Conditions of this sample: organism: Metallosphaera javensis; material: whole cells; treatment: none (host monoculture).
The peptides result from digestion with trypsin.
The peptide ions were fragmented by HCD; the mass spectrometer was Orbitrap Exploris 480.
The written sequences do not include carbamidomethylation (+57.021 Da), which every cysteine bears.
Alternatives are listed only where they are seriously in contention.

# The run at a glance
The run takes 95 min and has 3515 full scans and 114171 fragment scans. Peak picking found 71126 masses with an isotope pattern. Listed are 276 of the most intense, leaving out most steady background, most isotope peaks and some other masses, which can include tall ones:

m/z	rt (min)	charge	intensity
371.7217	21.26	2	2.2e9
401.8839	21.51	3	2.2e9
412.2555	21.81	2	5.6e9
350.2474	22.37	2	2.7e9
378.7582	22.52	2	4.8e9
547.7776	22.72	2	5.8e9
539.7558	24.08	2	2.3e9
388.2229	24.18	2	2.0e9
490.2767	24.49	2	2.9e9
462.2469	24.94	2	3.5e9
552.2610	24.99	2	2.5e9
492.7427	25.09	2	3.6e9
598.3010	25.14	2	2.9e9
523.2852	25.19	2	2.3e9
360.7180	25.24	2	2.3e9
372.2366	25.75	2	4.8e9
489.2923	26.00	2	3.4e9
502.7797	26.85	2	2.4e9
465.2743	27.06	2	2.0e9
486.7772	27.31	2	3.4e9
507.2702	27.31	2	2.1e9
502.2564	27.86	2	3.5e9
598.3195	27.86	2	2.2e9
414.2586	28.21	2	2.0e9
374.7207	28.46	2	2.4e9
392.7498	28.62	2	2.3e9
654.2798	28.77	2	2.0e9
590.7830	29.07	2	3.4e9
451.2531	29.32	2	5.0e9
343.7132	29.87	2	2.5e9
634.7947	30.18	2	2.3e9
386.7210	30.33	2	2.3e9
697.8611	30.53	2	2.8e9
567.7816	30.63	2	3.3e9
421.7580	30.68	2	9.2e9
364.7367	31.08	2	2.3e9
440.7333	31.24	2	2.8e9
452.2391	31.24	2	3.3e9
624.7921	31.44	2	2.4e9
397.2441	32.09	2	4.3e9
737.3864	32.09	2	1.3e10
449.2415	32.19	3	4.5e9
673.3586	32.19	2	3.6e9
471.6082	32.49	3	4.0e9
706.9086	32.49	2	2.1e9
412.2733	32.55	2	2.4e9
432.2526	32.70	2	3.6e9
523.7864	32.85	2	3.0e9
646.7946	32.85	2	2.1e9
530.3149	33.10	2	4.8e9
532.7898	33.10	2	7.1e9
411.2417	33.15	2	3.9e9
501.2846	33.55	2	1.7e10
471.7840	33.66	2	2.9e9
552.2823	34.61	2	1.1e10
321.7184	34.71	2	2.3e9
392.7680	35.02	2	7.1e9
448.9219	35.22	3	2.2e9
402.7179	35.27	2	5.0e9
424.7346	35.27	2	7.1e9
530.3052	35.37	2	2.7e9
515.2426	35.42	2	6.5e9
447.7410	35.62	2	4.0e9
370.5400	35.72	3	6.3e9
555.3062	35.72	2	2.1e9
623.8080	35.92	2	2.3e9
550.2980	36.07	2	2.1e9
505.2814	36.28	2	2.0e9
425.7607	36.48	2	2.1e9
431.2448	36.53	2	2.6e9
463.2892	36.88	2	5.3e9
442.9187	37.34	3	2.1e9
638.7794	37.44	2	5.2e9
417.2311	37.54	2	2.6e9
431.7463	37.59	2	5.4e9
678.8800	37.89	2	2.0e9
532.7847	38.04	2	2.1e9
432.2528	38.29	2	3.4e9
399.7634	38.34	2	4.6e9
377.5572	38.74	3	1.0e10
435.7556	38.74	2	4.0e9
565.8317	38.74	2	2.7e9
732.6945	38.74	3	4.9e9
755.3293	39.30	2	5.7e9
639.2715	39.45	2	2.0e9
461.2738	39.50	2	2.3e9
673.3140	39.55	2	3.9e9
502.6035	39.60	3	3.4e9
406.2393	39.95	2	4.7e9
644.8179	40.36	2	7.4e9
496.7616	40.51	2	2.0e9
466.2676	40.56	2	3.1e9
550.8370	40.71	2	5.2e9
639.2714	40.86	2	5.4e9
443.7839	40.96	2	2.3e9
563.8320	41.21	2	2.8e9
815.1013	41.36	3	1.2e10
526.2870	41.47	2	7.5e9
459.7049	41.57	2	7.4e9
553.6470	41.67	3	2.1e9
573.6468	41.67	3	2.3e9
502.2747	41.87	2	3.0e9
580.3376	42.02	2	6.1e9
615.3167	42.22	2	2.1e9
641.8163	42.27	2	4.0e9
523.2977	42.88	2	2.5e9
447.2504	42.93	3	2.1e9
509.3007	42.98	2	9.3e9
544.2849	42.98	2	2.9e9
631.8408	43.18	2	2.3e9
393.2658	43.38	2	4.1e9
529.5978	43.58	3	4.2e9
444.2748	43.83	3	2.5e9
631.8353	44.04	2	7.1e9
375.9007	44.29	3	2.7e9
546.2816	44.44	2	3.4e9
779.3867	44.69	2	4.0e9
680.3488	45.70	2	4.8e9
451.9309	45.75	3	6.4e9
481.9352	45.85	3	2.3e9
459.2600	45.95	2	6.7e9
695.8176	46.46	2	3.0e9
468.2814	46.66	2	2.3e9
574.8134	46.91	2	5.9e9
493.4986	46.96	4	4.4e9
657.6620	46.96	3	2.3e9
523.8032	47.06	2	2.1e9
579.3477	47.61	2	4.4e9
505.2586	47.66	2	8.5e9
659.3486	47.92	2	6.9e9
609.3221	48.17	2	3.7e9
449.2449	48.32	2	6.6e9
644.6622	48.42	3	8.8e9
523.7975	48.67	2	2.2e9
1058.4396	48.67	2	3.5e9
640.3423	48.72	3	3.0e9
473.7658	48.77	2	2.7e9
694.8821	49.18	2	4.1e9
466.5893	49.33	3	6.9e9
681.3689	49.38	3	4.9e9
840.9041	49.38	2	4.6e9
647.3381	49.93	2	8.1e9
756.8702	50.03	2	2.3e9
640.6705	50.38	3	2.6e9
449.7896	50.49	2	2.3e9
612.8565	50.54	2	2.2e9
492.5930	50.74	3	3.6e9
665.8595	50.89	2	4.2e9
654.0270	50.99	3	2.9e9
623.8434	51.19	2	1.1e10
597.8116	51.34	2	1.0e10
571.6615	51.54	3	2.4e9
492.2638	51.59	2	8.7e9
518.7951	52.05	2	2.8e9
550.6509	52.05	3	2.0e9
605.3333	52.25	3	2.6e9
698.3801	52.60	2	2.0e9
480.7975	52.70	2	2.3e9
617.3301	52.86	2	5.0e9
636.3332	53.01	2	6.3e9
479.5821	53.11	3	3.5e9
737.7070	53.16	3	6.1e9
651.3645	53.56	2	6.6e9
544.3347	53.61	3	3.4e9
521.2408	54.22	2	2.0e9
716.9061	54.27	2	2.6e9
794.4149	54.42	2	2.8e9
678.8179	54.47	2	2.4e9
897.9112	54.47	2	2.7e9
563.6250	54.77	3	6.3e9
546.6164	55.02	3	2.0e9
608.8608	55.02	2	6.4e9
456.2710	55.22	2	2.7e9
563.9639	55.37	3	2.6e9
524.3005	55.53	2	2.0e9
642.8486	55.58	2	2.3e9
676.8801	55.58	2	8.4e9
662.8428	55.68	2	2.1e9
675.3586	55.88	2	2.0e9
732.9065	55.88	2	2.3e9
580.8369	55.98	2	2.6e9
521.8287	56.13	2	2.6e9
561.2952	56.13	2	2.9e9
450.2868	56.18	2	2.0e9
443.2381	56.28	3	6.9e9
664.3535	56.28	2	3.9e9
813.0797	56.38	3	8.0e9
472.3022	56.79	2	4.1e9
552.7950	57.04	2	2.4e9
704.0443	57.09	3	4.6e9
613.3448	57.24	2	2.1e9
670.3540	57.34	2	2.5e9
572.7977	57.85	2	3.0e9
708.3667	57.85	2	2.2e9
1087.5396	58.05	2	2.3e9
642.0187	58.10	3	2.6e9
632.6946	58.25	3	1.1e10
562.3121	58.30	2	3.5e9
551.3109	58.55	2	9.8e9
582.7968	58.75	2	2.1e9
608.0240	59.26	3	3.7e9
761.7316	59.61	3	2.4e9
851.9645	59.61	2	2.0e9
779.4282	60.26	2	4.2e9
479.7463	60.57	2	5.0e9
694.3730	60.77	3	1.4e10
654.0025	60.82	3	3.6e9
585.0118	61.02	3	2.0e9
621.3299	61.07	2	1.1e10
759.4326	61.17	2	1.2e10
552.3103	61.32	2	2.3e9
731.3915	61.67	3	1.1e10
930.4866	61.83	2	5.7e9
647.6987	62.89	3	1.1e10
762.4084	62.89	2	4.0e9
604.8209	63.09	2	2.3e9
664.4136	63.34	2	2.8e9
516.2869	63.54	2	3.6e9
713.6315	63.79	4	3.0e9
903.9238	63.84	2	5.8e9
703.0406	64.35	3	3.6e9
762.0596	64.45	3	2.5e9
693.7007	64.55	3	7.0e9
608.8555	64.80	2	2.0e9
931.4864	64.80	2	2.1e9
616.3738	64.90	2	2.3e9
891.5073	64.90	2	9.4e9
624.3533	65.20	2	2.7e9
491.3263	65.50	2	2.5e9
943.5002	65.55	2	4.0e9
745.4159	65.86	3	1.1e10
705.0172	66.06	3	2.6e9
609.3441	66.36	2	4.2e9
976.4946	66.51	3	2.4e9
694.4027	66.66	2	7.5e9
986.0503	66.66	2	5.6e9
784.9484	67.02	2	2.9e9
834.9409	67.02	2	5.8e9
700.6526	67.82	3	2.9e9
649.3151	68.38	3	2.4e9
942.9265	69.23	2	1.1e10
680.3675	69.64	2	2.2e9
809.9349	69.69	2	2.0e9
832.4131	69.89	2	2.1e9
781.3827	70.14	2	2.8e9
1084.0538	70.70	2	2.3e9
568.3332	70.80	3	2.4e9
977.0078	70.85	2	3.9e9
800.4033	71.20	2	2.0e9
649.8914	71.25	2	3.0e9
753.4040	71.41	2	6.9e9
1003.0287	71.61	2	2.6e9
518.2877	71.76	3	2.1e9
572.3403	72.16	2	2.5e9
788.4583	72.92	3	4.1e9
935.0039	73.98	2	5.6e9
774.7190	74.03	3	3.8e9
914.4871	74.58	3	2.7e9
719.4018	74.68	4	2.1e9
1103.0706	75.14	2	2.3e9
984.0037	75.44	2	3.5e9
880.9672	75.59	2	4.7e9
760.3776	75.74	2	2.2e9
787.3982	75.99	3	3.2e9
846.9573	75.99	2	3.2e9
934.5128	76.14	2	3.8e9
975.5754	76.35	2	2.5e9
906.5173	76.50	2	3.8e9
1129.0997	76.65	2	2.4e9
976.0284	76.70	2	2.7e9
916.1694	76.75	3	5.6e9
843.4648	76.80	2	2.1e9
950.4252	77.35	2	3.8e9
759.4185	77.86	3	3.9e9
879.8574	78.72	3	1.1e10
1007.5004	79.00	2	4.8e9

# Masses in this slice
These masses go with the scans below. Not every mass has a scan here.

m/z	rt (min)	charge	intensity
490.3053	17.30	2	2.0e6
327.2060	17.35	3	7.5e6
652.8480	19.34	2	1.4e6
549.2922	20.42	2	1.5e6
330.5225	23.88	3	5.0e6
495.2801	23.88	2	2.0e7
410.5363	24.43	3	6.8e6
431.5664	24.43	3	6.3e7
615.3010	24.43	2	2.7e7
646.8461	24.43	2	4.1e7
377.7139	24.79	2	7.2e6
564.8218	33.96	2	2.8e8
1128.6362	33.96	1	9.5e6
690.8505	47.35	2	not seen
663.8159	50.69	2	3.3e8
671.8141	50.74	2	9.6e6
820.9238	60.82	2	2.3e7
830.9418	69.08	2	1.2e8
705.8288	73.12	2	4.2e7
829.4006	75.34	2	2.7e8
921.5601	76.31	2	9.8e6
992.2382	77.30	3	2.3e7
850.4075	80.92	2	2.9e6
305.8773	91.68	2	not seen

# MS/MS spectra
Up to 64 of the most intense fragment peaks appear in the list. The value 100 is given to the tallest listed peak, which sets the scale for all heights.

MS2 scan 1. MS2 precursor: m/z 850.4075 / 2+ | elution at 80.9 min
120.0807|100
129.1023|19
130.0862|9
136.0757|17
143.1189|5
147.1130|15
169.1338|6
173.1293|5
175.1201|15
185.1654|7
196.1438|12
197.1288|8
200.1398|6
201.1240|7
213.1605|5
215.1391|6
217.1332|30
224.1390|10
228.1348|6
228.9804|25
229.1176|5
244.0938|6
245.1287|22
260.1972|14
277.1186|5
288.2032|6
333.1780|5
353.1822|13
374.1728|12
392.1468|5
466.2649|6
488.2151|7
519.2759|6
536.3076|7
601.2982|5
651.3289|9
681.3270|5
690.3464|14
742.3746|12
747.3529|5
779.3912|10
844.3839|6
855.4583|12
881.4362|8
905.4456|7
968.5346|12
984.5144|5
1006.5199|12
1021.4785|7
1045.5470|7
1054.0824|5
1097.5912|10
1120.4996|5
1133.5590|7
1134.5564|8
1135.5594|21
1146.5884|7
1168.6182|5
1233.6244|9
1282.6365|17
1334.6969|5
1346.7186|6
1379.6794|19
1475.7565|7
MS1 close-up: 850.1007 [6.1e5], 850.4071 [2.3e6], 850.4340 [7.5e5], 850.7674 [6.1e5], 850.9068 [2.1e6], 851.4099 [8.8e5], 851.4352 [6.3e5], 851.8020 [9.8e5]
Candidate: (+42.01)-MFPFENLQDFEIK (confidence 99%)
Annotated peaks:
m/z 120.0807: imm F
m/z 129.1023: y1-H2O+
m/z 130.0862: y1-NH3+
m/z 147.1130: y1+
m/z 260.1972: y2+
m/z 374.1728: internal PFE
m/z 392.1468: internal DFE
m/z 488.2151: internal PFEN
m/z 519.2759: y4-NH3+
m/z 536.3076: y4+
m/z 601.2982: internal PFENL
m/z 651.3289: y5+
m/z 690.3464: y11++
m/z 779.3912: y6+
m/z 1006.5199: y8+
m/z 1135.5594: y9+
m/z 1282.6365: y10+
m/z 1379.6794: y11+

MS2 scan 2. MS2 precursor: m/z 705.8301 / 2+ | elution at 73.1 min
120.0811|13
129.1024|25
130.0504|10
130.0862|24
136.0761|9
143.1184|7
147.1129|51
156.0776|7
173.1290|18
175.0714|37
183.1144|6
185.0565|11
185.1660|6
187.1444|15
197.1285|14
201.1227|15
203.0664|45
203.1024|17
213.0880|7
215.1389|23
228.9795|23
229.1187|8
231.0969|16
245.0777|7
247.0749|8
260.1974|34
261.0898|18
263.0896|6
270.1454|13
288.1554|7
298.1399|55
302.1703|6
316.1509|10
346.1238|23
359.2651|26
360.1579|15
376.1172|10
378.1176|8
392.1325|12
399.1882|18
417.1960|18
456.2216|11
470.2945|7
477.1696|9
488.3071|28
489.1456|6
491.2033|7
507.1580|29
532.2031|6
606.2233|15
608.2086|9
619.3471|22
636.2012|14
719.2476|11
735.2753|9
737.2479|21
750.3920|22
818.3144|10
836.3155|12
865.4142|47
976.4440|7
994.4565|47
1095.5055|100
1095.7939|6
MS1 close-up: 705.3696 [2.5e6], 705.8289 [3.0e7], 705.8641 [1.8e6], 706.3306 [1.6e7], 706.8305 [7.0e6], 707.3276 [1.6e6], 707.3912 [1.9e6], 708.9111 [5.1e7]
Candidate: DSITEDMMEVIK (confidence 99%)
Annotated peaks:
m/z 129.1024: y1-H2O+
m/z 130.0862: y1-NH3+
m/z 147.1129: y1+
m/z 173.1290: internal SI-CO
m/z 175.0714: a2+
m/z 183.1144: internal SI-H2O
m/z 185.0565: b2-H2O+
m/z 187.1444: internal IT-CO
m/z 197.1285: internal IT-H2O
m/z 201.1227: internal SI
m/z 203.0664: b2+
m/z 203.1024: internal TE-CO
m/z 213.0880: internal TE-H2O
m/z 215.1389: internal IT
m/z 229.1187: internal EV
m/z 231.0969: internal TE
m/z 245.0777: internal ED
m/z 247.0749: internal DM
m/z 260.1974: y2+
m/z 261.0898: internal ME
m/z 263.0896: internal MM
m/z 288.1554: a3+
m/z 298.1399: b3-H2O+
m/z 302.1703: internal SIT
m/z 316.1509: b3+
m/z 346.1238: internal TED
m/z 359.2651: y3+
m/z 360.1579: internal MEV
m/z 376.1172: internal EDM
m/z 378.1176: internal DMM
m/z 392.1325: internal MME
m/z 399.1882: b4-H2O+
m/z 417.1960: b4+
m/z 470.2945: y4-H2O+
m/z 488.3071: y4+
m/z 507.1580: internal EDMM
m/z 619.3471: y5+
m/z 750.3920: y6+
m/z 865.4142: y7+
m/z 976.4440: y8-H2O+
m/z 994.4565: y8+
m/z 1095.5055: y9+

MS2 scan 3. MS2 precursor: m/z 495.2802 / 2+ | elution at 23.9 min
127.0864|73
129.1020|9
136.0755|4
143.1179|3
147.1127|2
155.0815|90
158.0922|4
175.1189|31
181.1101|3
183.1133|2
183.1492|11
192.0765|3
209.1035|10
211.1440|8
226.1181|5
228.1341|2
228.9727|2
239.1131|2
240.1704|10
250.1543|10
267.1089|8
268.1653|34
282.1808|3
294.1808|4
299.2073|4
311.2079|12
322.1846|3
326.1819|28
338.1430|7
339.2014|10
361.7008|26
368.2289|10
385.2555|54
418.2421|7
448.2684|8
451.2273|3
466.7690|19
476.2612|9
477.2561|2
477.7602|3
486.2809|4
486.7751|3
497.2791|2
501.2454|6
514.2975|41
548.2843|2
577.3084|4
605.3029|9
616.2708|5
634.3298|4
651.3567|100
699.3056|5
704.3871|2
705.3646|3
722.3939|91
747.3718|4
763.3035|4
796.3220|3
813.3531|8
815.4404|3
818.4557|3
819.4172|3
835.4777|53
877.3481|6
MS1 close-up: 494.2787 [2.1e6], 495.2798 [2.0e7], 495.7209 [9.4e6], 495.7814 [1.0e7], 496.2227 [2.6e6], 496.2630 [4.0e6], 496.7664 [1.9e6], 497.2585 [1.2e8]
Candidate: GPLAHEPIR (confidence 99%)
Annotated peaks:
m/z 127.0864: a2+
m/z 155.0815: b2+
m/z 158.0922: y1-NH3+
m/z 175.1189: y1+
m/z 181.1101: internal AH-CO
m/z 183.1492: internal PL-CO
m/z 209.1035: internal AH
m/z 211.1440: internal PL
m/z 239.1131: internal HE-CO
m/z 240.1704: a3+
m/z 250.1543: b3-H2O+
m/z 267.1089: internal HE
m/z 268.1653: b3+
m/z 282.1808: internal PLA
m/z 311.2079: a4+
m/z 322.1846: internal LAH
m/z 326.1819: y5++
m/z 338.1430: internal AHE
m/z 339.2014: b4+
m/z 361.7008: y6++
m/z 368.2289: y3-NH3+
m/z 385.2555: y3+
m/z 418.2421: y7++
m/z 448.2684: a5+
m/z 451.2273: internal LAHE
m/z 466.7690: y8++
m/z 476.2612: b5+
m/z 514.2975: y4+
m/z 548.2843: internal PLAHE
m/z 577.3084: a6+
m/z 605.3029: b6+
m/z 634.3298: y5-NH3+
m/z 651.3567: y5+
m/z 704.3871: y6-H2O+
m/z 705.3646: y6-NH3+
m/z 722.3939: y6+
m/z 815.4404: b8+
m/z 818.4557: y7-NH3+
m/z 835.4777: y7+

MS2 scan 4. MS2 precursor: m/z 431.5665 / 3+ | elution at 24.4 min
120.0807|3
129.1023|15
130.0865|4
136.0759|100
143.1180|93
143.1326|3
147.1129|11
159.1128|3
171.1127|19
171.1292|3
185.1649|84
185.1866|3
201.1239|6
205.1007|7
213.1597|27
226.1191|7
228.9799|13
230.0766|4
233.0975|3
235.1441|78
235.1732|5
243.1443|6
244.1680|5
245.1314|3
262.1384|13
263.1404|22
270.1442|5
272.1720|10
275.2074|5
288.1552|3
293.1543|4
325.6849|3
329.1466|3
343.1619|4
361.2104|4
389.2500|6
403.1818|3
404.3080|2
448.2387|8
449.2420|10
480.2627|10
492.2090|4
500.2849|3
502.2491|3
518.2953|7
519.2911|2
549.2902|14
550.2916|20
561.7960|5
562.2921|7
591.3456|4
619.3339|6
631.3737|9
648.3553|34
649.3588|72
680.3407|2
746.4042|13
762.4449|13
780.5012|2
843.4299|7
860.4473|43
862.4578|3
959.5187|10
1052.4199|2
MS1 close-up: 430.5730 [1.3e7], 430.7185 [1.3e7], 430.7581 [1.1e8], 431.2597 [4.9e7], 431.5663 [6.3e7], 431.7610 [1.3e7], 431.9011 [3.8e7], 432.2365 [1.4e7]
Candidate: AVYVNDLENKK (confidence 99%)
Annotated peaks:
m/z 129.1023: y1-H2O+
m/z 130.0865: y1-NH3+
m/z 136.0759: imm Y
m/z 143.1180: a2+
m/z 147.1129: y1+
m/z 171.1127: b2+
m/z 275.2074: y2+
m/z 329.1466: internal VND
m/z 343.1619: internal NDL
m/z 389.2500: y3+
m/z 480.2627: y8++
m/z 492.2090: internal YVND
m/z 500.2849: y4-H2O+
m/z 518.2953: y4+
m/z 561.7960: y9++
m/z 631.3737: y5+
m/z 746.4042: y6+
m/z 843.4299: y7-NH3+
m/z 860.4473: y7+
m/z 959.5187: y8+
Another precursor seems to contribute: VIVTSVDK (2+), giving b2+ 213.1597, y2+ 262.1384, y3+ 361.2104, y4+ 448.2387, y5+ 549.2902, y6+ 648.3553

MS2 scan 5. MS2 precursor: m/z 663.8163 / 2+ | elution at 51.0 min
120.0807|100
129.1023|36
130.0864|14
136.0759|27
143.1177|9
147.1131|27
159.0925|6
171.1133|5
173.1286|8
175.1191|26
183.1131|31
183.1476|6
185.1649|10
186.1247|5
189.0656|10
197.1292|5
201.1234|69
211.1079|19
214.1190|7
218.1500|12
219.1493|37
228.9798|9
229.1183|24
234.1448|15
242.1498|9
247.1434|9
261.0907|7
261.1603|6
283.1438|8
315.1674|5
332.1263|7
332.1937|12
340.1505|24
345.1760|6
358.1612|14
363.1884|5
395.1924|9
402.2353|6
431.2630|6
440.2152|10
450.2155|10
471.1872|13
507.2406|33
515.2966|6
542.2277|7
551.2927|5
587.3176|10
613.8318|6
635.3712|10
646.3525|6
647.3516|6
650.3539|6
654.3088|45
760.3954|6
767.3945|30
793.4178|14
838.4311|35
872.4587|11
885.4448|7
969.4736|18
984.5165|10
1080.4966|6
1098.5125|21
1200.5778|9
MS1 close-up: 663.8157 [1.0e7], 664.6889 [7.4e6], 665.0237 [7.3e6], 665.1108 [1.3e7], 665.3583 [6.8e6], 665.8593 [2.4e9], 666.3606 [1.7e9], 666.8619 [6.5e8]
Candidate: EVEMALFGSESK (confidence 99%)
Annotated peaks:
m/z 120.0807: imm F
m/z 129.1023: y1-H2O+
m/z 130.0864: y1-NH3+
m/z 147.1131: y1+
m/z 201.1234: a2+
m/z 211.1079: b2-H2O+
m/z 229.1183: b2+
m/z 234.1448: y2+
m/z 261.0907: internal EM
m/z 261.1603: internal LF
m/z 332.1263: internal EMA
m/z 340.1505: b3-H2O+
m/z 345.1760: y3-H2O+
m/z 358.1612: b3+
m/z 363.1884: y3+
m/z 450.2155: y4+
m/z 471.1872: b4-H2O+
m/z 507.2406: y5+
m/z 542.2277: b5-H2O+
m/z 654.3088: y6+
m/z 767.3945: y7+
m/z 838.4311: y8+
m/z 969.4736: y9+
m/z 1080.4966: y10-H2O+
m/z 1098.5125: y10+

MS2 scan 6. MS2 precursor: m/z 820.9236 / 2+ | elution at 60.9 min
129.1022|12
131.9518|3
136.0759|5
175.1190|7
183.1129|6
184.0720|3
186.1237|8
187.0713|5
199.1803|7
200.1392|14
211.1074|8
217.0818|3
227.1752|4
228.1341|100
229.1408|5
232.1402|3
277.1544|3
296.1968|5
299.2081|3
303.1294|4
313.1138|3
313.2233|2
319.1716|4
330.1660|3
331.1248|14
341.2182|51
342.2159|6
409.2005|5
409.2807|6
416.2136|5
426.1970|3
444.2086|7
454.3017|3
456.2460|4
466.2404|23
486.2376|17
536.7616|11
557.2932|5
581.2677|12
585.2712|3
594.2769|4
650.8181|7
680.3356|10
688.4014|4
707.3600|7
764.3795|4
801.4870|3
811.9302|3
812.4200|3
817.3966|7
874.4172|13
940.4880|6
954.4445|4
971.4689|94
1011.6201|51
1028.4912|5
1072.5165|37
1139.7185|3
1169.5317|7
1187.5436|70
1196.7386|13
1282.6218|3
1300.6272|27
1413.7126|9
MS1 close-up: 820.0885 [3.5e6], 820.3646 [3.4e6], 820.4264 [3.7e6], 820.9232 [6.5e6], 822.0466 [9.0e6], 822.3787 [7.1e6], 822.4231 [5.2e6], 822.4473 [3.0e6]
Candidate: INLIDTPGHVDFSGR (confidence 99%)
Annotated peaks:
m/z 175.1190: y1+
m/z 199.1803: internal LI-CO
m/z 200.1392: a2+
m/z 211.1074: b2-NH3+
m/z 217.0818: internal DT
m/z 227.1752: internal LI
m/z 228.1341: b2+
m/z 232.1402: y2+
m/z 313.2233: a3+
m/z 319.1716: y3+
m/z 330.1660: internal IDT
m/z 341.2182: b3+
m/z 409.2005: y7++
m/z 454.3017: b4+
m/z 456.2460: internal NLID
m/z 466.2404: y4+
m/z 486.2376: y9++
m/z 536.7616: y10++
m/z 581.2677: y5+
m/z 585.2712: y11-H2O++
m/z 594.2769: y11++
m/z 650.8181: y12++
m/z 680.3356: y6+
m/z 707.3600: y13++
m/z 764.3795: y14++
m/z 817.3966: y7+
m/z 874.4172: y8+
m/z 954.4445: y9-NH3+
m/z 971.4689: y9+
m/z 1072.5165: y10+
m/z 1169.5317: y11-H2O+
m/z 1187.5436: y11+
m/z 1282.6218: y12-H2O+
m/z 1300.6272: y12+
m/z 1413.7126: y13+

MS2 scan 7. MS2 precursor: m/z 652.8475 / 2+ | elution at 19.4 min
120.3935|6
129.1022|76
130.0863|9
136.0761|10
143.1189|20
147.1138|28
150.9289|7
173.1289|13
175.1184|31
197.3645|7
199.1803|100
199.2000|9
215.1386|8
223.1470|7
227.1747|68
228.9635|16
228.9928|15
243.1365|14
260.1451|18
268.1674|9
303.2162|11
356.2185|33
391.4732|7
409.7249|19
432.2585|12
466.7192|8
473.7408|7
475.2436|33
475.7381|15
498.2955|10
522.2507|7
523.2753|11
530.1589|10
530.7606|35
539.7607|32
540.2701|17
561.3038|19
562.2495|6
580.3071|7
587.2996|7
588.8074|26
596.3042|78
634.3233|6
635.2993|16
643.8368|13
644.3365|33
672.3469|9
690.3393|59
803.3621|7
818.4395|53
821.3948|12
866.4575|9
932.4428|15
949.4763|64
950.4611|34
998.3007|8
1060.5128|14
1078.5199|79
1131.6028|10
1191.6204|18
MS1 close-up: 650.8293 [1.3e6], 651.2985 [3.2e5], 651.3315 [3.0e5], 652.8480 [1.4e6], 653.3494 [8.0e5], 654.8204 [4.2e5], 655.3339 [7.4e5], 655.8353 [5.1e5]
Candidate: ILEMKEEERK (confidence 99%)
Annotated peaks:
m/z 129.1022: y1-H2O+
m/z 130.0863: y1-NH3+
m/z 147.1138: y1+
m/z 199.1803: a2+
m/z 215.1386: internal LE-CO
m/z 227.1747: b2+
m/z 243.1365: internal LE
m/z 260.1451: internal MK
m/z 303.2162: y2+
m/z 356.2185: b3+
m/z 409.7249: y6++
m/z 432.2585: y3+
m/z 475.2436: y7++
m/z 530.7606: y8-H2O++
m/z 539.7607: y8++
m/z 561.3038: y4+
m/z 587.2996: y9-H2O++
m/z 596.3042: y9++
m/z 643.8368: p-H2O++
m/z 644.3365: p-NH3++
m/z 690.3393: y5+
m/z 818.4395: y6+
m/z 932.4428: y7-NH3+
m/z 949.4763: y7+
m/z 1060.5128: y8-H2O+
m/z 1078.5199: y8+
m/z 1191.6204: y9+

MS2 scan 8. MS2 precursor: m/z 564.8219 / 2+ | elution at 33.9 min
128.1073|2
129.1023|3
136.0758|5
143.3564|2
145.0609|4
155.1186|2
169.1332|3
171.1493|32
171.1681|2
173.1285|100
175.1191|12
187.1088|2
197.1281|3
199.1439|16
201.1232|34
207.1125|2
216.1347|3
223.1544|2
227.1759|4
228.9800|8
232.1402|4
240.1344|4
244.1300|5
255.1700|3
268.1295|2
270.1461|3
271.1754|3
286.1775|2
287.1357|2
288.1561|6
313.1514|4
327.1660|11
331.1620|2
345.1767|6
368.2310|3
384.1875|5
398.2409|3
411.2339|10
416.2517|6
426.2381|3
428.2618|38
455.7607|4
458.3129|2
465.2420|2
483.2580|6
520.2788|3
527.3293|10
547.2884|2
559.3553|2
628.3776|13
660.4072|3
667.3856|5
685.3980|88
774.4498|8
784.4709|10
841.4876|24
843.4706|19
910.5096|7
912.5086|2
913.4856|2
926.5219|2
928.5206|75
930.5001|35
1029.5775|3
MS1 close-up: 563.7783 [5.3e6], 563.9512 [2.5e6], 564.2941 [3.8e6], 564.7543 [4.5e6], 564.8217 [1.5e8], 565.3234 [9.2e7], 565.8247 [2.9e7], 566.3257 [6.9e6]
Candidate: SISGVGTVPVGR (confidence 99%)
Annotated peaks:
m/z 145.0609: internal SG
m/z 169.1332: internal VP-CO
m/z 173.1285: a2+
m/z 175.1191: y1+
m/z 197.1281: internal VP
m/z 201.1232: b2+
m/z 232.1402: y2+
m/z 244.1300: internal SGV
m/z 270.1461: b3-H2O+
m/z 288.1561: b3+
m/z 327.1660: b4-H2O+
m/z 345.1767: b4+
m/z 411.2339: y4-NH3+
m/z 426.2381: b5-H2O+
m/z 428.2618: y4+
m/z 455.7607: y10-H2O++
m/z 483.2580: b6-H2O+
m/z 527.3293: y5+
m/z 628.3776: y6+
m/z 667.3856: y7-H2O+
m/z 685.3980: y7+
m/z 784.4709: y8+
m/z 841.4876: y9+
m/z 910.5096: y10-H2O+
m/z 928.5206: y10+

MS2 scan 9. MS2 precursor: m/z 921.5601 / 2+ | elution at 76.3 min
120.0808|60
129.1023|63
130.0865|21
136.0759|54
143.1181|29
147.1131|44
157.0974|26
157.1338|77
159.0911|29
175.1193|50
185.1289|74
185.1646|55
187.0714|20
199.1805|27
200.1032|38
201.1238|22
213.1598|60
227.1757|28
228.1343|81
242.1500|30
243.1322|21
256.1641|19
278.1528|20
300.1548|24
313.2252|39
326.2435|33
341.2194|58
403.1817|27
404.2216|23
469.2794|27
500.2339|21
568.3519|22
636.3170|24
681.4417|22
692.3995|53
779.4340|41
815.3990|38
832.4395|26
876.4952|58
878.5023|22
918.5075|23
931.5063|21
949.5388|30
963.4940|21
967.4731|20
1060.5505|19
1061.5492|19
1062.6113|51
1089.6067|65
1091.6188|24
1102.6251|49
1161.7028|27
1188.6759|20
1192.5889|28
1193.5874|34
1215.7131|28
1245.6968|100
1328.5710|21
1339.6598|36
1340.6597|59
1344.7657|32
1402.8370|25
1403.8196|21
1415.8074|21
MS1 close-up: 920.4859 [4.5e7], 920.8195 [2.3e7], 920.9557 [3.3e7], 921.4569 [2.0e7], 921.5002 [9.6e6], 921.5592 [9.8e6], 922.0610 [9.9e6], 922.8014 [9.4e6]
Candidate: VGAVIAGLVIAVSPALTYK (confidence 95%)
Annotated peaks:
m/z 129.1023: a2+
m/z 130.0865: y1-NH3+
m/z 136.0759: imm Y
m/z 147.1131: y1+
m/z 157.0974: b2+
m/z 228.1343: b3+
m/z 242.1500: internal IAG
m/z 326.2435: internal LVI
m/z 341.2194: internal GAVI
m/z 568.3519: b7+
m/z 681.4417: b8+
m/z 692.3995: y6+
m/z 779.4340: y7+
m/z 878.5023: y8+
m/z 949.5388: y9+
m/z 1062.6113: y10+
m/z 1161.7028: y11+
m/z 1402.8370: y14+

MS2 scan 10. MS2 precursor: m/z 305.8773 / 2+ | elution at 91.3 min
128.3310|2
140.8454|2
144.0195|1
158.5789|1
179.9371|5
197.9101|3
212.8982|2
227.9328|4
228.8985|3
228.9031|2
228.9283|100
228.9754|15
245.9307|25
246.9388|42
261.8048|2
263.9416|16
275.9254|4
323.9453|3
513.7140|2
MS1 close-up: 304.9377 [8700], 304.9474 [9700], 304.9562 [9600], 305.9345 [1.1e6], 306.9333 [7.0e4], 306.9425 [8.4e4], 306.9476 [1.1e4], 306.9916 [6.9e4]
Candidate: not identified

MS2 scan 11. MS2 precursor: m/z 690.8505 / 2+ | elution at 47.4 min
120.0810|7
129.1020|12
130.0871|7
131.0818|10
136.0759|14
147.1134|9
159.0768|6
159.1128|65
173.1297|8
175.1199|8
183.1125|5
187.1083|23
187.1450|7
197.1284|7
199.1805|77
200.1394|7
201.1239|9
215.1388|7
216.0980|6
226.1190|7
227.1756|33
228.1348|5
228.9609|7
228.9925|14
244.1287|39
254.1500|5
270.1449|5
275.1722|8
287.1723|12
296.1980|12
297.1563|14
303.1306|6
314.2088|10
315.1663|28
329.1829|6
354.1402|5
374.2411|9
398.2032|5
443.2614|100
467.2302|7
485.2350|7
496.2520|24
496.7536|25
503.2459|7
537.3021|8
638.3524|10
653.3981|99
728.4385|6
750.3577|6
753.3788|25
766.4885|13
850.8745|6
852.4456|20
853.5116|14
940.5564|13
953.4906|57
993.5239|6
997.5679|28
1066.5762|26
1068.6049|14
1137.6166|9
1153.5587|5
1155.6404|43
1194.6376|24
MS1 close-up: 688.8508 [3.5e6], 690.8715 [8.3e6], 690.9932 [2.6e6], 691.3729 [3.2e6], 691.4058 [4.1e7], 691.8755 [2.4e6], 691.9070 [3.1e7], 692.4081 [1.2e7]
Candidate: no peptide assigned
A peptide near this m/z would explain some peaks: LISAGSSIPIPAGAK (2+), giving y1+ 147.1134, b2+ 227.1756, y3+ 275.1722, b3+ 314.2088, y5+ 443.2614, y7+ 653.3981, y9+ 853.5116, y11+ 997.5679, y12+ 1068.6049, y13+ 1155.6404

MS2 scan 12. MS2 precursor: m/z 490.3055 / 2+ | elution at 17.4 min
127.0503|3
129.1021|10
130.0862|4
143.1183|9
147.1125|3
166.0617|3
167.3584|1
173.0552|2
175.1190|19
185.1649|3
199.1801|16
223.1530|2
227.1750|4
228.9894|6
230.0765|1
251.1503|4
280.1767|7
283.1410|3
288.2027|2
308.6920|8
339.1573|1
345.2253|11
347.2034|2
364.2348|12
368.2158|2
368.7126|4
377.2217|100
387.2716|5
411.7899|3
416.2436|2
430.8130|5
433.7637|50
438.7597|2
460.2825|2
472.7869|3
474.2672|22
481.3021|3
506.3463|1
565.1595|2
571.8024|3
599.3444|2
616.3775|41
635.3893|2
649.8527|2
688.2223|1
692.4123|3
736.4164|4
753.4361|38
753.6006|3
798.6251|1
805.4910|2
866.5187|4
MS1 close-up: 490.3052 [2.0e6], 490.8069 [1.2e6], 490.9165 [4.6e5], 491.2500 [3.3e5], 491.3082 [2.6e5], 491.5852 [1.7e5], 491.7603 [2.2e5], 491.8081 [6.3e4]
Candidate: ILHK(+14.02)EGIR (confidence 90%)
Annotated peaks:
m/z 175.1190: y1+
m/z 199.1801: a2+
m/z 223.1530: internal LH-CO
m/z 227.1750: b2+
m/z 251.1503: internal LH
m/z 280.1767: internal HK(+14.02)
m/z 288.2027: y2+
m/z 308.6920: y5++
m/z 345.2253: y3+
m/z 364.2348: b3+
m/z 368.2158: y6-H2O++
m/z 368.7126: y6-NH3++
m/z 377.2217: y6++
m/z 433.7637: y7++
m/z 474.2672: y4+
m/z 481.3021: p-H2O++
m/z 506.3463: b4+
m/z 616.3775: y5+
m/z 635.3893: b5+
m/z 692.4123: b6+
m/z 736.4164: y6-NH3+
m/z 753.4361: y6+
m/z 805.4910: b7+
m/z 866.5187: y7+

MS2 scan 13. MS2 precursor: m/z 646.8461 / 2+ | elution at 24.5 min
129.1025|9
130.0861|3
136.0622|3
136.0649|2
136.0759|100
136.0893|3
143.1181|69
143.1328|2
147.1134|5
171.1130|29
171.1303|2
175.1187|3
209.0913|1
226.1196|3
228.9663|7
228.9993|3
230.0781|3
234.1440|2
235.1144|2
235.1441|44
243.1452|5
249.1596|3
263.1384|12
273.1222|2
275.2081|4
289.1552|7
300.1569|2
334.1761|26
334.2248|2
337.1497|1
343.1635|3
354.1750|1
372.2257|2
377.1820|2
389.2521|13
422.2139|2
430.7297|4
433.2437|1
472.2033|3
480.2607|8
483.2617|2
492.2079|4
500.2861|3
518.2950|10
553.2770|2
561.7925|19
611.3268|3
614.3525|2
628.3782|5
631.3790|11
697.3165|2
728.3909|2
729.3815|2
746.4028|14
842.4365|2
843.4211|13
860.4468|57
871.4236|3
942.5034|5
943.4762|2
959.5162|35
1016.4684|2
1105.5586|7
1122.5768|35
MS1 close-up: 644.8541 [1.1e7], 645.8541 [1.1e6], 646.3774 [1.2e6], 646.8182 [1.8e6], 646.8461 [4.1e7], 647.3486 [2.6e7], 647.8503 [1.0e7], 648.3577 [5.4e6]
The same neutral mass as scan 4, at another charge and at about the same time. Recurring here: that scan's y3+, y4+, y5+, y6+, y7+, y8+, y8++ and y9++.
Candidate: AVYVNDLENKK (confidence 99%)
Annotated peaks:
m/z 129.1025: y1-H2O+
m/z 130.0861: y1-NH3+
m/z 136.0759: imm Y
m/z 143.1181: a2+
m/z 147.1134: y1+
m/z 171.1130: b2+
m/z 230.0781: internal ND
m/z 235.1441: internal VY-CO
m/z 243.1452: internal NK
m/z 263.1384: internal VY
m/z 275.2081: y2+
m/z 334.1761: b3+
m/z 343.1635: internal NDL
m/z 372.2257: y3-NH3+
m/z 377.1820: internal YVN
m/z 389.2521: y3+
m/z 422.2139: y7-NH3++
m/z 430.7297: y7++
m/z 433.2437: b4+
m/z 472.2033: internal NDLE
m/z 480.2607: y8++
m/z 492.2079: internal YVND
m/z 500.2861: y4-H2O+
m/z 518.2950: y4+
m/z 553.2770: y9-NH3++
m/z 561.7925: y9++
m/z 611.3268: y10++
m/z 614.3525: y5-NH3+
m/z 631.3790: y5+
m/z 728.3909: y6-H2O+
m/z 729.3815: y6-NH3+
m/z 746.4028: y6+
m/z 842.4365: y7-H2O+
m/z 843.4211: y7-NH3+
m/z 860.4468: y7+
m/z 959.5162: y8+
m/z 1105.5586: y9-NH3+
m/z 1122.5768: y9+

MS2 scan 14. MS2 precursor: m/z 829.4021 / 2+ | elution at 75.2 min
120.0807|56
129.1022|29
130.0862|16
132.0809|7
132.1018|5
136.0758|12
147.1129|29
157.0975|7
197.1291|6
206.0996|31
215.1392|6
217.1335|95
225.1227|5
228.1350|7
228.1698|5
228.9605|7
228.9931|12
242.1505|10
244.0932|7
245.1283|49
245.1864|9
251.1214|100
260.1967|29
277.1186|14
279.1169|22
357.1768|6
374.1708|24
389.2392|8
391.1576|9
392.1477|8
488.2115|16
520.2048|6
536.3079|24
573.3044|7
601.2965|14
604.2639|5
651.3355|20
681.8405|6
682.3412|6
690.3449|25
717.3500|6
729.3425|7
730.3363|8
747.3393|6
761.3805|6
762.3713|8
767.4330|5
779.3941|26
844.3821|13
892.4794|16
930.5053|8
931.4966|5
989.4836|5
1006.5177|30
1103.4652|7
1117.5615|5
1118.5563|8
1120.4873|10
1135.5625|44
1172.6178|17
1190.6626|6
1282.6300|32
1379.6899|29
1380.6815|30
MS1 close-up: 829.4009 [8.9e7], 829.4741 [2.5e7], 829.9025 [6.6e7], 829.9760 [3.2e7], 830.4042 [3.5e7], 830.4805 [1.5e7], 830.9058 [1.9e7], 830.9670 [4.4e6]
Relative to scan 1, this peptide measures about 42.01 Da lighter. Shared peaks include scan 1's y4+, y5+, y6+, y8+, y9+, y10+, y11+ and y11++.
Candidate: MFPFENLQDFEIK (confidence 99%)
Annotated peaks:
m/z 120.0807: imm F
m/z 129.1022: y1-H2O+
m/z 130.0862: y1-NH3+
m/z 147.1129: y1+
m/z 217.1335: internal FP-CO
m/z 228.1350: internal NL
m/z 242.1505: internal LQ
m/z 244.0932: internal EN
m/z 245.1283: internal FP
m/z 251.1214: a2+
m/z 260.1967: y2+
m/z 277.1186: internal FE
m/z 279.1169: b2+
m/z 357.1768: internal ENL
m/z 374.1708: internal PFE
m/z 389.2392: y3+
m/z 392.1477: internal DFE
m/z 488.2115: internal PFEN
m/z 520.2048: internal QDFE
m/z 536.3079: y4+
m/z 601.2965: internal PFENL
m/z 651.3355: y5+
m/z 690.3449: y11++
m/z 761.3805: y6-H2O+
m/z 762.3713: y6-NH3+
m/z 779.3941: y6+
m/z 892.4794: y7+
m/z 1006.5177: y8+
m/z 1117.5615: y9-H2O+
m/z 1135.5625: y9+
m/z 1282.6300: y10+
m/z 1379.6899: y11+
m/z 1380.6815: y11+ isotope

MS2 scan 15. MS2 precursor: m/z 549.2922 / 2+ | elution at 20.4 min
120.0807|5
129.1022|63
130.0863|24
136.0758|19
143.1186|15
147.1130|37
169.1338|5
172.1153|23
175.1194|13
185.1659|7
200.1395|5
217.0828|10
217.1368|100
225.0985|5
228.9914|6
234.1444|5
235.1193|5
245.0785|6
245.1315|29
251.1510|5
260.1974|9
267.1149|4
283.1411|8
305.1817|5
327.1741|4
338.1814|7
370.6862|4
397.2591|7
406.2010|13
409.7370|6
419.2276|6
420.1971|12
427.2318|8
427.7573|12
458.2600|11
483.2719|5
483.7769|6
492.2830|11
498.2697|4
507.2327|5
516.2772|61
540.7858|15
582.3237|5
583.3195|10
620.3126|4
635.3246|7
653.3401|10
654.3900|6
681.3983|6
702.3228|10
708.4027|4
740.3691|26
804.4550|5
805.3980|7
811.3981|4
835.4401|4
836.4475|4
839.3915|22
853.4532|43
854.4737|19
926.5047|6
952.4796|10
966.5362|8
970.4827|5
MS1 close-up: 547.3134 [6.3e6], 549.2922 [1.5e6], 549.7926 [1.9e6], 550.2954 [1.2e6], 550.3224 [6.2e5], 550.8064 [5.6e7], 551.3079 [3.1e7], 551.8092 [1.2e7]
Candidate: MILSHPNASK (confidence 99%)
Annotated peaks:
m/z 129.1022: y1-H2O+
m/z 130.0863: y1-NH3+
m/z 147.1130: y1+
m/z 217.1368: a2+
m/z 225.0985: internal SH
m/z 234.1444: y2+
m/z 235.1193: internal HP
m/z 245.1315: b2+
m/z 283.1411: internal PNA
m/z 305.1817: y3+
m/z 327.1741: y6++
m/z 338.1814: internal LSH
m/z 370.6862: y7++
m/z 419.2276: y4+
m/z 420.1971: internal HPNA
m/z 427.2318: y8++
m/z 483.7769: y9++
m/z 498.2697: y5-H2O+
m/z 516.2772: y5+
m/z 540.7858: p-NH3++
m/z 635.3246: y6-H2O+
m/z 653.3401: y6+
m/z 740.3691: y7+
m/z 835.4401: y8-H2O+
m/z 836.4475: y8-H2O+ isotope
m/z 853.4532: y8+
m/z 966.5362: y9+

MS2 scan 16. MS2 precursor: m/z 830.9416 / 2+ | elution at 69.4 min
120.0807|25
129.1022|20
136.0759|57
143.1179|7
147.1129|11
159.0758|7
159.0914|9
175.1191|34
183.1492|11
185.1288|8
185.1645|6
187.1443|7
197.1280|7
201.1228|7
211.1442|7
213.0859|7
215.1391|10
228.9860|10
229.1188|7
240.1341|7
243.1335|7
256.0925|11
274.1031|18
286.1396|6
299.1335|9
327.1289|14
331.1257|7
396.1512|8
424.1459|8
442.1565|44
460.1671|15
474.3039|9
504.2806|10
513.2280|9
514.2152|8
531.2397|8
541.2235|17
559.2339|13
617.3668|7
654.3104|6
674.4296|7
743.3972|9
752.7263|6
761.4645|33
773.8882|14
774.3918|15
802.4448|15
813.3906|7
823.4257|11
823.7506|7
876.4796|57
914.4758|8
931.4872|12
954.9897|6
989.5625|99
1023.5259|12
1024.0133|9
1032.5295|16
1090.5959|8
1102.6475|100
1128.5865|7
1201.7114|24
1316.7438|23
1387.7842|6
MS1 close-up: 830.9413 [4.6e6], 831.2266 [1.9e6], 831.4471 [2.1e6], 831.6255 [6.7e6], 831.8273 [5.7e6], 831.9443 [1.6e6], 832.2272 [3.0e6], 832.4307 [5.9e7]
Candidate: no reliable match

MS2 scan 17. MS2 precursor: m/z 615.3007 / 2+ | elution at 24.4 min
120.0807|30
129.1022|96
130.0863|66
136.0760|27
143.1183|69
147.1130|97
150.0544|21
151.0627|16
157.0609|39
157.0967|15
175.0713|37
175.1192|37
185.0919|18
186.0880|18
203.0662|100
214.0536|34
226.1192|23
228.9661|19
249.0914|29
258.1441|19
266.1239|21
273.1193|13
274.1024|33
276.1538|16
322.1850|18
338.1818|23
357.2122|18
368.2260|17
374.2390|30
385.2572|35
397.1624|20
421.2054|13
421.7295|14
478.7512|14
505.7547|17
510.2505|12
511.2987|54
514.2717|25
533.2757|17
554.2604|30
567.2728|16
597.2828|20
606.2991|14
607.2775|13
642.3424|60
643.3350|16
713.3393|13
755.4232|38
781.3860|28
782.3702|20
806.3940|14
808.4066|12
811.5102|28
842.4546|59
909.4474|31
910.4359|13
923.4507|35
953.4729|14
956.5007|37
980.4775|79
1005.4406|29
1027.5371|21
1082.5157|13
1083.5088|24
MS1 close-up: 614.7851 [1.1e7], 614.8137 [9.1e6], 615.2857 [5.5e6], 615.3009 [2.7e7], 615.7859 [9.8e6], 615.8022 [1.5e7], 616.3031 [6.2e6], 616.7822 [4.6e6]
Candidate: SDANSLMHQVK (confidence 99%)
Annotated peaks:
m/z 129.1022: y1-H2O+
m/z 130.0863: y1-NH3+
m/z 147.1130: y1+
m/z 175.0713: a2+
m/z 203.0662: b2+
m/z 273.1193: internal ANS
m/z 274.1024: b3+
m/z 357.2122: y3-NH3+
m/z 374.2390: y3+
m/z 397.1624: internal MHQ
m/z 421.7295: y7++
m/z 478.7512: y8++
m/z 505.7547: y9-NH3++
m/z 510.2505: internal LMHQ
m/z 511.2987: y4+
m/z 514.2717: y9++
m/z 606.2991: p-H2O++
m/z 642.3424: y5+
m/z 755.4232: y6+
m/z 842.4546: y7+
m/z 956.5007: y8+
m/z 1027.5371: y9+

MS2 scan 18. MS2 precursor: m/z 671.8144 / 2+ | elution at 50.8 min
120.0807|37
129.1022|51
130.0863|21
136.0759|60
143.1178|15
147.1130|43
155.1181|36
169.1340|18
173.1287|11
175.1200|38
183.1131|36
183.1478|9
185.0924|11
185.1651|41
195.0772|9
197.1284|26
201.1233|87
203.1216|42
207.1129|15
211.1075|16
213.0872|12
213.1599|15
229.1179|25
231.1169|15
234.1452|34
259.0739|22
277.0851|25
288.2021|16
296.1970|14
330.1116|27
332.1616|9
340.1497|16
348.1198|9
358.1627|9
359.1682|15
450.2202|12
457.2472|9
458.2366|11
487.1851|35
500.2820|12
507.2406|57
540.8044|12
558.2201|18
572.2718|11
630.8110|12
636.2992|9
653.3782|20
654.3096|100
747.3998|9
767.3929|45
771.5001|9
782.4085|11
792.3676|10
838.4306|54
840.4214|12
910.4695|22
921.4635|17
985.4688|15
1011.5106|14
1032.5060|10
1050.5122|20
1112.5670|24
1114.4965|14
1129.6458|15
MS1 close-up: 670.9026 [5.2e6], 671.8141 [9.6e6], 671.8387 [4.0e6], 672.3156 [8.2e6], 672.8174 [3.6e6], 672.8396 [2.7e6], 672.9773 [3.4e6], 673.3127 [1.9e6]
Compared with scan 5, the neutral mass is about 16.00 Da heavier. The peaks in common include scan 5's b3+, y1+, y2+, y4+, y5+, y6+, y7+ and y8+. Moved by the same mass: scan 5's y9+ to 985.4688.
Candidate: EVEM(+15.99)ALFGSESK (confidence 99%)
Annotated peaks:
m/z 120.0807: imm F
m/z 129.1022: y1-H2O+
m/z 130.0863: y1-NH3+
m/z 147.1130: y1+
m/z 201.1233: a2+
m/z 211.1075: b2-H2O+
m/z 229.1179: b2+
m/z 234.1452: y2+
m/z 259.0739: internal EM(+15.99)-H2O
m/z 277.0851: internal EM(+15.99)
m/z 330.1116: internal EM(+15.99)A-H2O
m/z 332.1616: internal M(+15.99)AL
m/z 340.1497: b3-H2O+
m/z 348.1198: internal EM(+15.99)A
m/z 358.1627: b3+
m/z 450.2202: y4+
m/z 487.1851: b4-H2O+
m/z 507.2406: y5+
m/z 558.2201: b5-H2O+
m/z 636.2992: y6-H2O+
m/z 654.3096: y6+
m/z 767.3929: y7+
m/z 838.4306: y8+
m/z 921.4635: y9-CH4SO+
m/z 985.4688: y9+
m/z 1050.5122: y10-CH4SO+

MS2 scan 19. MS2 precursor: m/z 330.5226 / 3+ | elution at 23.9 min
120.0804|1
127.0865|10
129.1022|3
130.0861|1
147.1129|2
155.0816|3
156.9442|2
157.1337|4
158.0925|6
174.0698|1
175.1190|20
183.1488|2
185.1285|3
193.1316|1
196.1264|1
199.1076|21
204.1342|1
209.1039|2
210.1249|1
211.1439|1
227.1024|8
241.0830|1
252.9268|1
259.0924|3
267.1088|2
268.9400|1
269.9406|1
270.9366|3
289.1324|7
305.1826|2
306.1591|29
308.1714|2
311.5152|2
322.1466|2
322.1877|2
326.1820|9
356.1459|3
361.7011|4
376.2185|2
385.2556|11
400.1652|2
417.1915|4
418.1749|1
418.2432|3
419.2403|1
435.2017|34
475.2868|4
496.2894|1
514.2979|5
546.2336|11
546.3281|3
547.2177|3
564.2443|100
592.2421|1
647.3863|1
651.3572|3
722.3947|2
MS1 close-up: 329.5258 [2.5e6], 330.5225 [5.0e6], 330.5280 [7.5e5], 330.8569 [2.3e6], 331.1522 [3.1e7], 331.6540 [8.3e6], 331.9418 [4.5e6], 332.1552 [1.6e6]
Same neutral mass as scan 3, at another charge and at about the same time. Recurring here: that scan's y1+, y3+, y4+, y5+, y5++, y6+, y6++ and y7++.
Candidate: GPLAHEPIR (confidence 99%)
Annotated peaks:
m/z 127.0865: a2+
m/z 155.0816: b2+
m/z 158.0925: y1-NH3+
m/z 175.1190: y1+
m/z 193.1316: y3++
m/z 311.5152: y8+++
m/z 322.1877: internal LAH
m/z 326.1820: y5++
m/z 361.7011: y6++
m/z 385.2556: y3+
m/z 418.2432: y7++
m/z 419.2403: internal PLAH
m/z 435.2017: internal AHEP
m/z 496.2894: y4-H2O+
m/z 514.2979: y4+
m/z 651.3572: y5+
m/z 722.3947: y6+

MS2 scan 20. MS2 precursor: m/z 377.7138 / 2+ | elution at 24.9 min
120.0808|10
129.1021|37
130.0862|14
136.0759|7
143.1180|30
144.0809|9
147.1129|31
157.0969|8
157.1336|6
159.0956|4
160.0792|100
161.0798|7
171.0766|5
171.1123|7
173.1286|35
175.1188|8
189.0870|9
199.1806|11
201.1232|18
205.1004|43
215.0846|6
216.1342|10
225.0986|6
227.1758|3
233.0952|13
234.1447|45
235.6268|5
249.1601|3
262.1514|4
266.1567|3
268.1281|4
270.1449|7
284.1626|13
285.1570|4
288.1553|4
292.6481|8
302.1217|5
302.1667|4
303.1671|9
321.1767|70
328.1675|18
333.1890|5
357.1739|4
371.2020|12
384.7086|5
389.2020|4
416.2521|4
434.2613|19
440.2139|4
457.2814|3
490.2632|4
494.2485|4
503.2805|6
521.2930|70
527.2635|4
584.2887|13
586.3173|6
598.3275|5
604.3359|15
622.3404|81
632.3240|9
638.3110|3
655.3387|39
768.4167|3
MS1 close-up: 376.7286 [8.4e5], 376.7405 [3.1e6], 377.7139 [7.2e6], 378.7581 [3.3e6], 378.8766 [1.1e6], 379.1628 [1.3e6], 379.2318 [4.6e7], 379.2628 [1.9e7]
Candidate: not identified

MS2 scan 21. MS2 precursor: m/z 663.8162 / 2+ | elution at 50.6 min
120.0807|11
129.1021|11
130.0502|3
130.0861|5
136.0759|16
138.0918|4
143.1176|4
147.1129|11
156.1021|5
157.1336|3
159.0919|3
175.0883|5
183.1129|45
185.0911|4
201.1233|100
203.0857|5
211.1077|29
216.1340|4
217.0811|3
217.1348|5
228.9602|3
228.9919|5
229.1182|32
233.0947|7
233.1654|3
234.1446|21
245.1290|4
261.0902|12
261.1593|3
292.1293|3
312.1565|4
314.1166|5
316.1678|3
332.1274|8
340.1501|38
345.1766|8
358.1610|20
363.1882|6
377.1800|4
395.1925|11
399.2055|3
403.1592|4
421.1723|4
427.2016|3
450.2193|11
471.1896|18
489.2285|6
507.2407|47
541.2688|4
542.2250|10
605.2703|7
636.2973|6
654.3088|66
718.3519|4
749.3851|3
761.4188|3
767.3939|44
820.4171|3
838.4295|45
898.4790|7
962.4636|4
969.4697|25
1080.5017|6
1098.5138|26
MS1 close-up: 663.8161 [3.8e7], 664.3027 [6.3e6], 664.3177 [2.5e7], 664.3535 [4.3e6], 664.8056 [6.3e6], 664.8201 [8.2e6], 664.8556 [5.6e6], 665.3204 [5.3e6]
Same precursor as scan 5 and at about the same time. Shared peaks include that scan's y3+, y4+, y5+, y6+, y7+, y8+, y9+ and y10+.
Candidate: EVEMALFGSESK (confidence 99%)
Annotated peaks:
m/z 120.0807: imm F
m/z 129.1021: y1-H2O+
m/z 130.0861: y1-NH3+
m/z 147.1129: y1+
m/z 175.0883: internal MA-CO
m/z 201.1233: a2+
m/z 203.0857: internal MA
m/z 211.1077: b2-H2O+
m/z 216.1340: y2-H2O+
m/z 217.0811: internal SE
m/z 229.1182: b2+
m/z 233.0947: internal EM-CO
m/z 233.1654: internal LF-CO
m/z 234.1446: y2+
m/z 261.0902: internal EM
m/z 261.1593: internal LF
m/z 292.1293: internal FGS
m/z 314.1166: internal EMA-H2O
m/z 316.1678: internal MAL
m/z 332.1274: internal EMA
m/z 340.1501: b3-H2O+
m/z 345.1766: y3-H2O+
m/z 358.1610: b3+
m/z 363.1882: y3+
m/z 421.1723: internal FGSE
m/z 450.2193: y4+
m/z 471.1896: b4-H2O+
m/z 489.2285: y5-H2O+
m/z 507.2407: y5+
m/z 542.2250: b5-H2O+
m/z 636.2973: y6-H2O+
m/z 654.3088: y6+
m/z 749.3851: y7-H2O+
m/z 767.3939: y7+
m/z 820.4171: y8-H2O+
m/z 838.4295: y8+
m/z 969.4697: y9+
m/z 1080.5017: y10-H2O+
m/z 1098.5138: y10+

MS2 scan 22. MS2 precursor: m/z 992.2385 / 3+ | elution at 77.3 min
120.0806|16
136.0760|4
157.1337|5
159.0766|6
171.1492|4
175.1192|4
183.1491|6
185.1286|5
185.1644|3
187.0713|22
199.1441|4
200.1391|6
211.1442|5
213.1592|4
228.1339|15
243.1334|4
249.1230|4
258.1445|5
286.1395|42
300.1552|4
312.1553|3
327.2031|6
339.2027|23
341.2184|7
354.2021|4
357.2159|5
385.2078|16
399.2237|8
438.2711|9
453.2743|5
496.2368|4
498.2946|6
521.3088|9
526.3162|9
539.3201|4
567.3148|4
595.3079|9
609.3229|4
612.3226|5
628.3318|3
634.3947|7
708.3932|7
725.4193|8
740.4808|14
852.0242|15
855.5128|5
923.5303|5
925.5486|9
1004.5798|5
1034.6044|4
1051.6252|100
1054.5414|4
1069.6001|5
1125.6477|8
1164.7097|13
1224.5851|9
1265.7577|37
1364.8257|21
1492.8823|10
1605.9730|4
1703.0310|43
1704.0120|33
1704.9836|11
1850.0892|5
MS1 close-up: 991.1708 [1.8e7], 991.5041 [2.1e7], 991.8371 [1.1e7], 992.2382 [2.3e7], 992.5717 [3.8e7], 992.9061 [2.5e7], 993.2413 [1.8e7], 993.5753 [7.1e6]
Candidate: GEVVLNILESAFPLQVTIPVDQIRPVK (confidence 99%)
Annotated peaks:
m/z 120.0806: imm F
m/z 159.0766: a2+
m/z 171.1492: internal VV-CO
m/z 183.1491: internal PL-CO
m/z 185.1644: internal VL-CO
m/z 187.0713: b2+
m/z 199.1441: internal VV
m/z 200.1391: internal LN-CO
m/z 211.1442: internal PL
m/z 213.1592: internal VL
m/z 228.1339: internal LN
m/z 243.1334: internal LE
m/z 258.1445: a3+
m/z 286.1395: b3+
m/z 312.1553: internal PVD
m/z 327.2031: internal VLN
m/z 339.2027: internal PLQ
m/z 341.2184: internal LNI
m/z 357.2159: a4+
m/z 385.2078: b4+
m/z 438.2711: internal PLQV
m/z 498.2946: b5+
m/z 526.3162: y9++
m/z 539.3201: internal PLQVT
m/z 595.3079: b6-NH3+
m/z 708.3932: b7-NH3+
m/z 725.4193: b7+
m/z 740.4808: y6+
m/z 855.5128: y7+
m/z 925.5486: y16++
m/z 1004.5798: y18++
m/z 1034.6044: y9-NH3+
m/z 1051.6252: y9+
m/z 1125.6477: y20++
m/z 1164.7097: y10+
m/z 1265.7577: y11+
m/z 1364.8257: y12+
m/z 1492.8823: y13+
m/z 1605.9730: y14+
m/z 1703.0310: y15+
m/z 1850.0892: y16+

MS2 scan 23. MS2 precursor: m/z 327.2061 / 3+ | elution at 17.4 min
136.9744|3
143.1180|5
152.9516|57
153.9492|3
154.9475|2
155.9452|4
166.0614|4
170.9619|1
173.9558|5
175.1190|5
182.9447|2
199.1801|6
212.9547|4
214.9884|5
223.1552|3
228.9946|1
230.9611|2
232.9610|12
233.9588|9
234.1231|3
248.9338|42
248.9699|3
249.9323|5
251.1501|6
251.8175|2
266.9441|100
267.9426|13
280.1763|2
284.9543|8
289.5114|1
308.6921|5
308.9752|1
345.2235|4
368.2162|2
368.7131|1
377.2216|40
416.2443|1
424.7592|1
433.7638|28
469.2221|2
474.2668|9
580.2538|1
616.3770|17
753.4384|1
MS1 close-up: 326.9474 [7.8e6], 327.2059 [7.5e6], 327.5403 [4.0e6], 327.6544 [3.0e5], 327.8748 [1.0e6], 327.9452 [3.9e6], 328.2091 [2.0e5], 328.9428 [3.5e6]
The same neutral mass as scan 12, in a different charge state and at about the same time. Recurring here: scan 12's y1+, y3+, y4+, y5+, y5++, y6+, y6++ and y7++.
Candidate: ILHK(+14.02)EGIR (confidence 90%)
Annotated peaks:
m/z 175.1190: y1+
m/z 199.1801: a2+
m/z 251.8175: y6+++
m/z 289.5114: y7+++
m/z 308.6921: y5++
m/z 345.2235: y3+
m/z 368.2162: y6-H2O++
m/z 377.2216: y6++
m/z 424.7592: y7-H2O++
m/z 433.7638: y7++
m/z 474.2668: y4+
m/z 616.3770: y5+
m/z 753.4384: y6+

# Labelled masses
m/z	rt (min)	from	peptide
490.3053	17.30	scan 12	ILHK(+14.02)EGIR
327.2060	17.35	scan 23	ILHK(+14.02)EGIR
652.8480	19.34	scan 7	ILEMKEEERK
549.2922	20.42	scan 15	MILSHPNASK
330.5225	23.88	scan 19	GPLAHEPIR
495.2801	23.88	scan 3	GPLAHEPIR
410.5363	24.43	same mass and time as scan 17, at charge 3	SDANSLMHQVK
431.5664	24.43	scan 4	AVYVNDLENKK
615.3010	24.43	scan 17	SDANSLMHQVK
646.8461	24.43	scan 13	AVYVNDLENKK
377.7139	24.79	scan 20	no label
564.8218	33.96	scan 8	SISGVGTVPVGR
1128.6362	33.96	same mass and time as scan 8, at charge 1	SISGVGTVPVGR
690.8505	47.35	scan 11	no label
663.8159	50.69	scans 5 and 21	EVEMALFGSESK
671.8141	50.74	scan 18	EVEM(+15.99)ALFGSESK
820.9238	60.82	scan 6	INLIDTPGHVDFSGR
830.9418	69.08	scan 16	no label
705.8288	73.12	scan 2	DSITEDMMEVIK
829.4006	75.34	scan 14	MFPFENLQDFEIK
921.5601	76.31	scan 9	VGAVIAGLVIAVSPALTYK
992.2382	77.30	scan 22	GEVVLNILESAFPLQVTIPVDQIRPVK
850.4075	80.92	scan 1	(+42.01)-MFPFENLQDFEIK
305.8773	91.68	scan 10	no label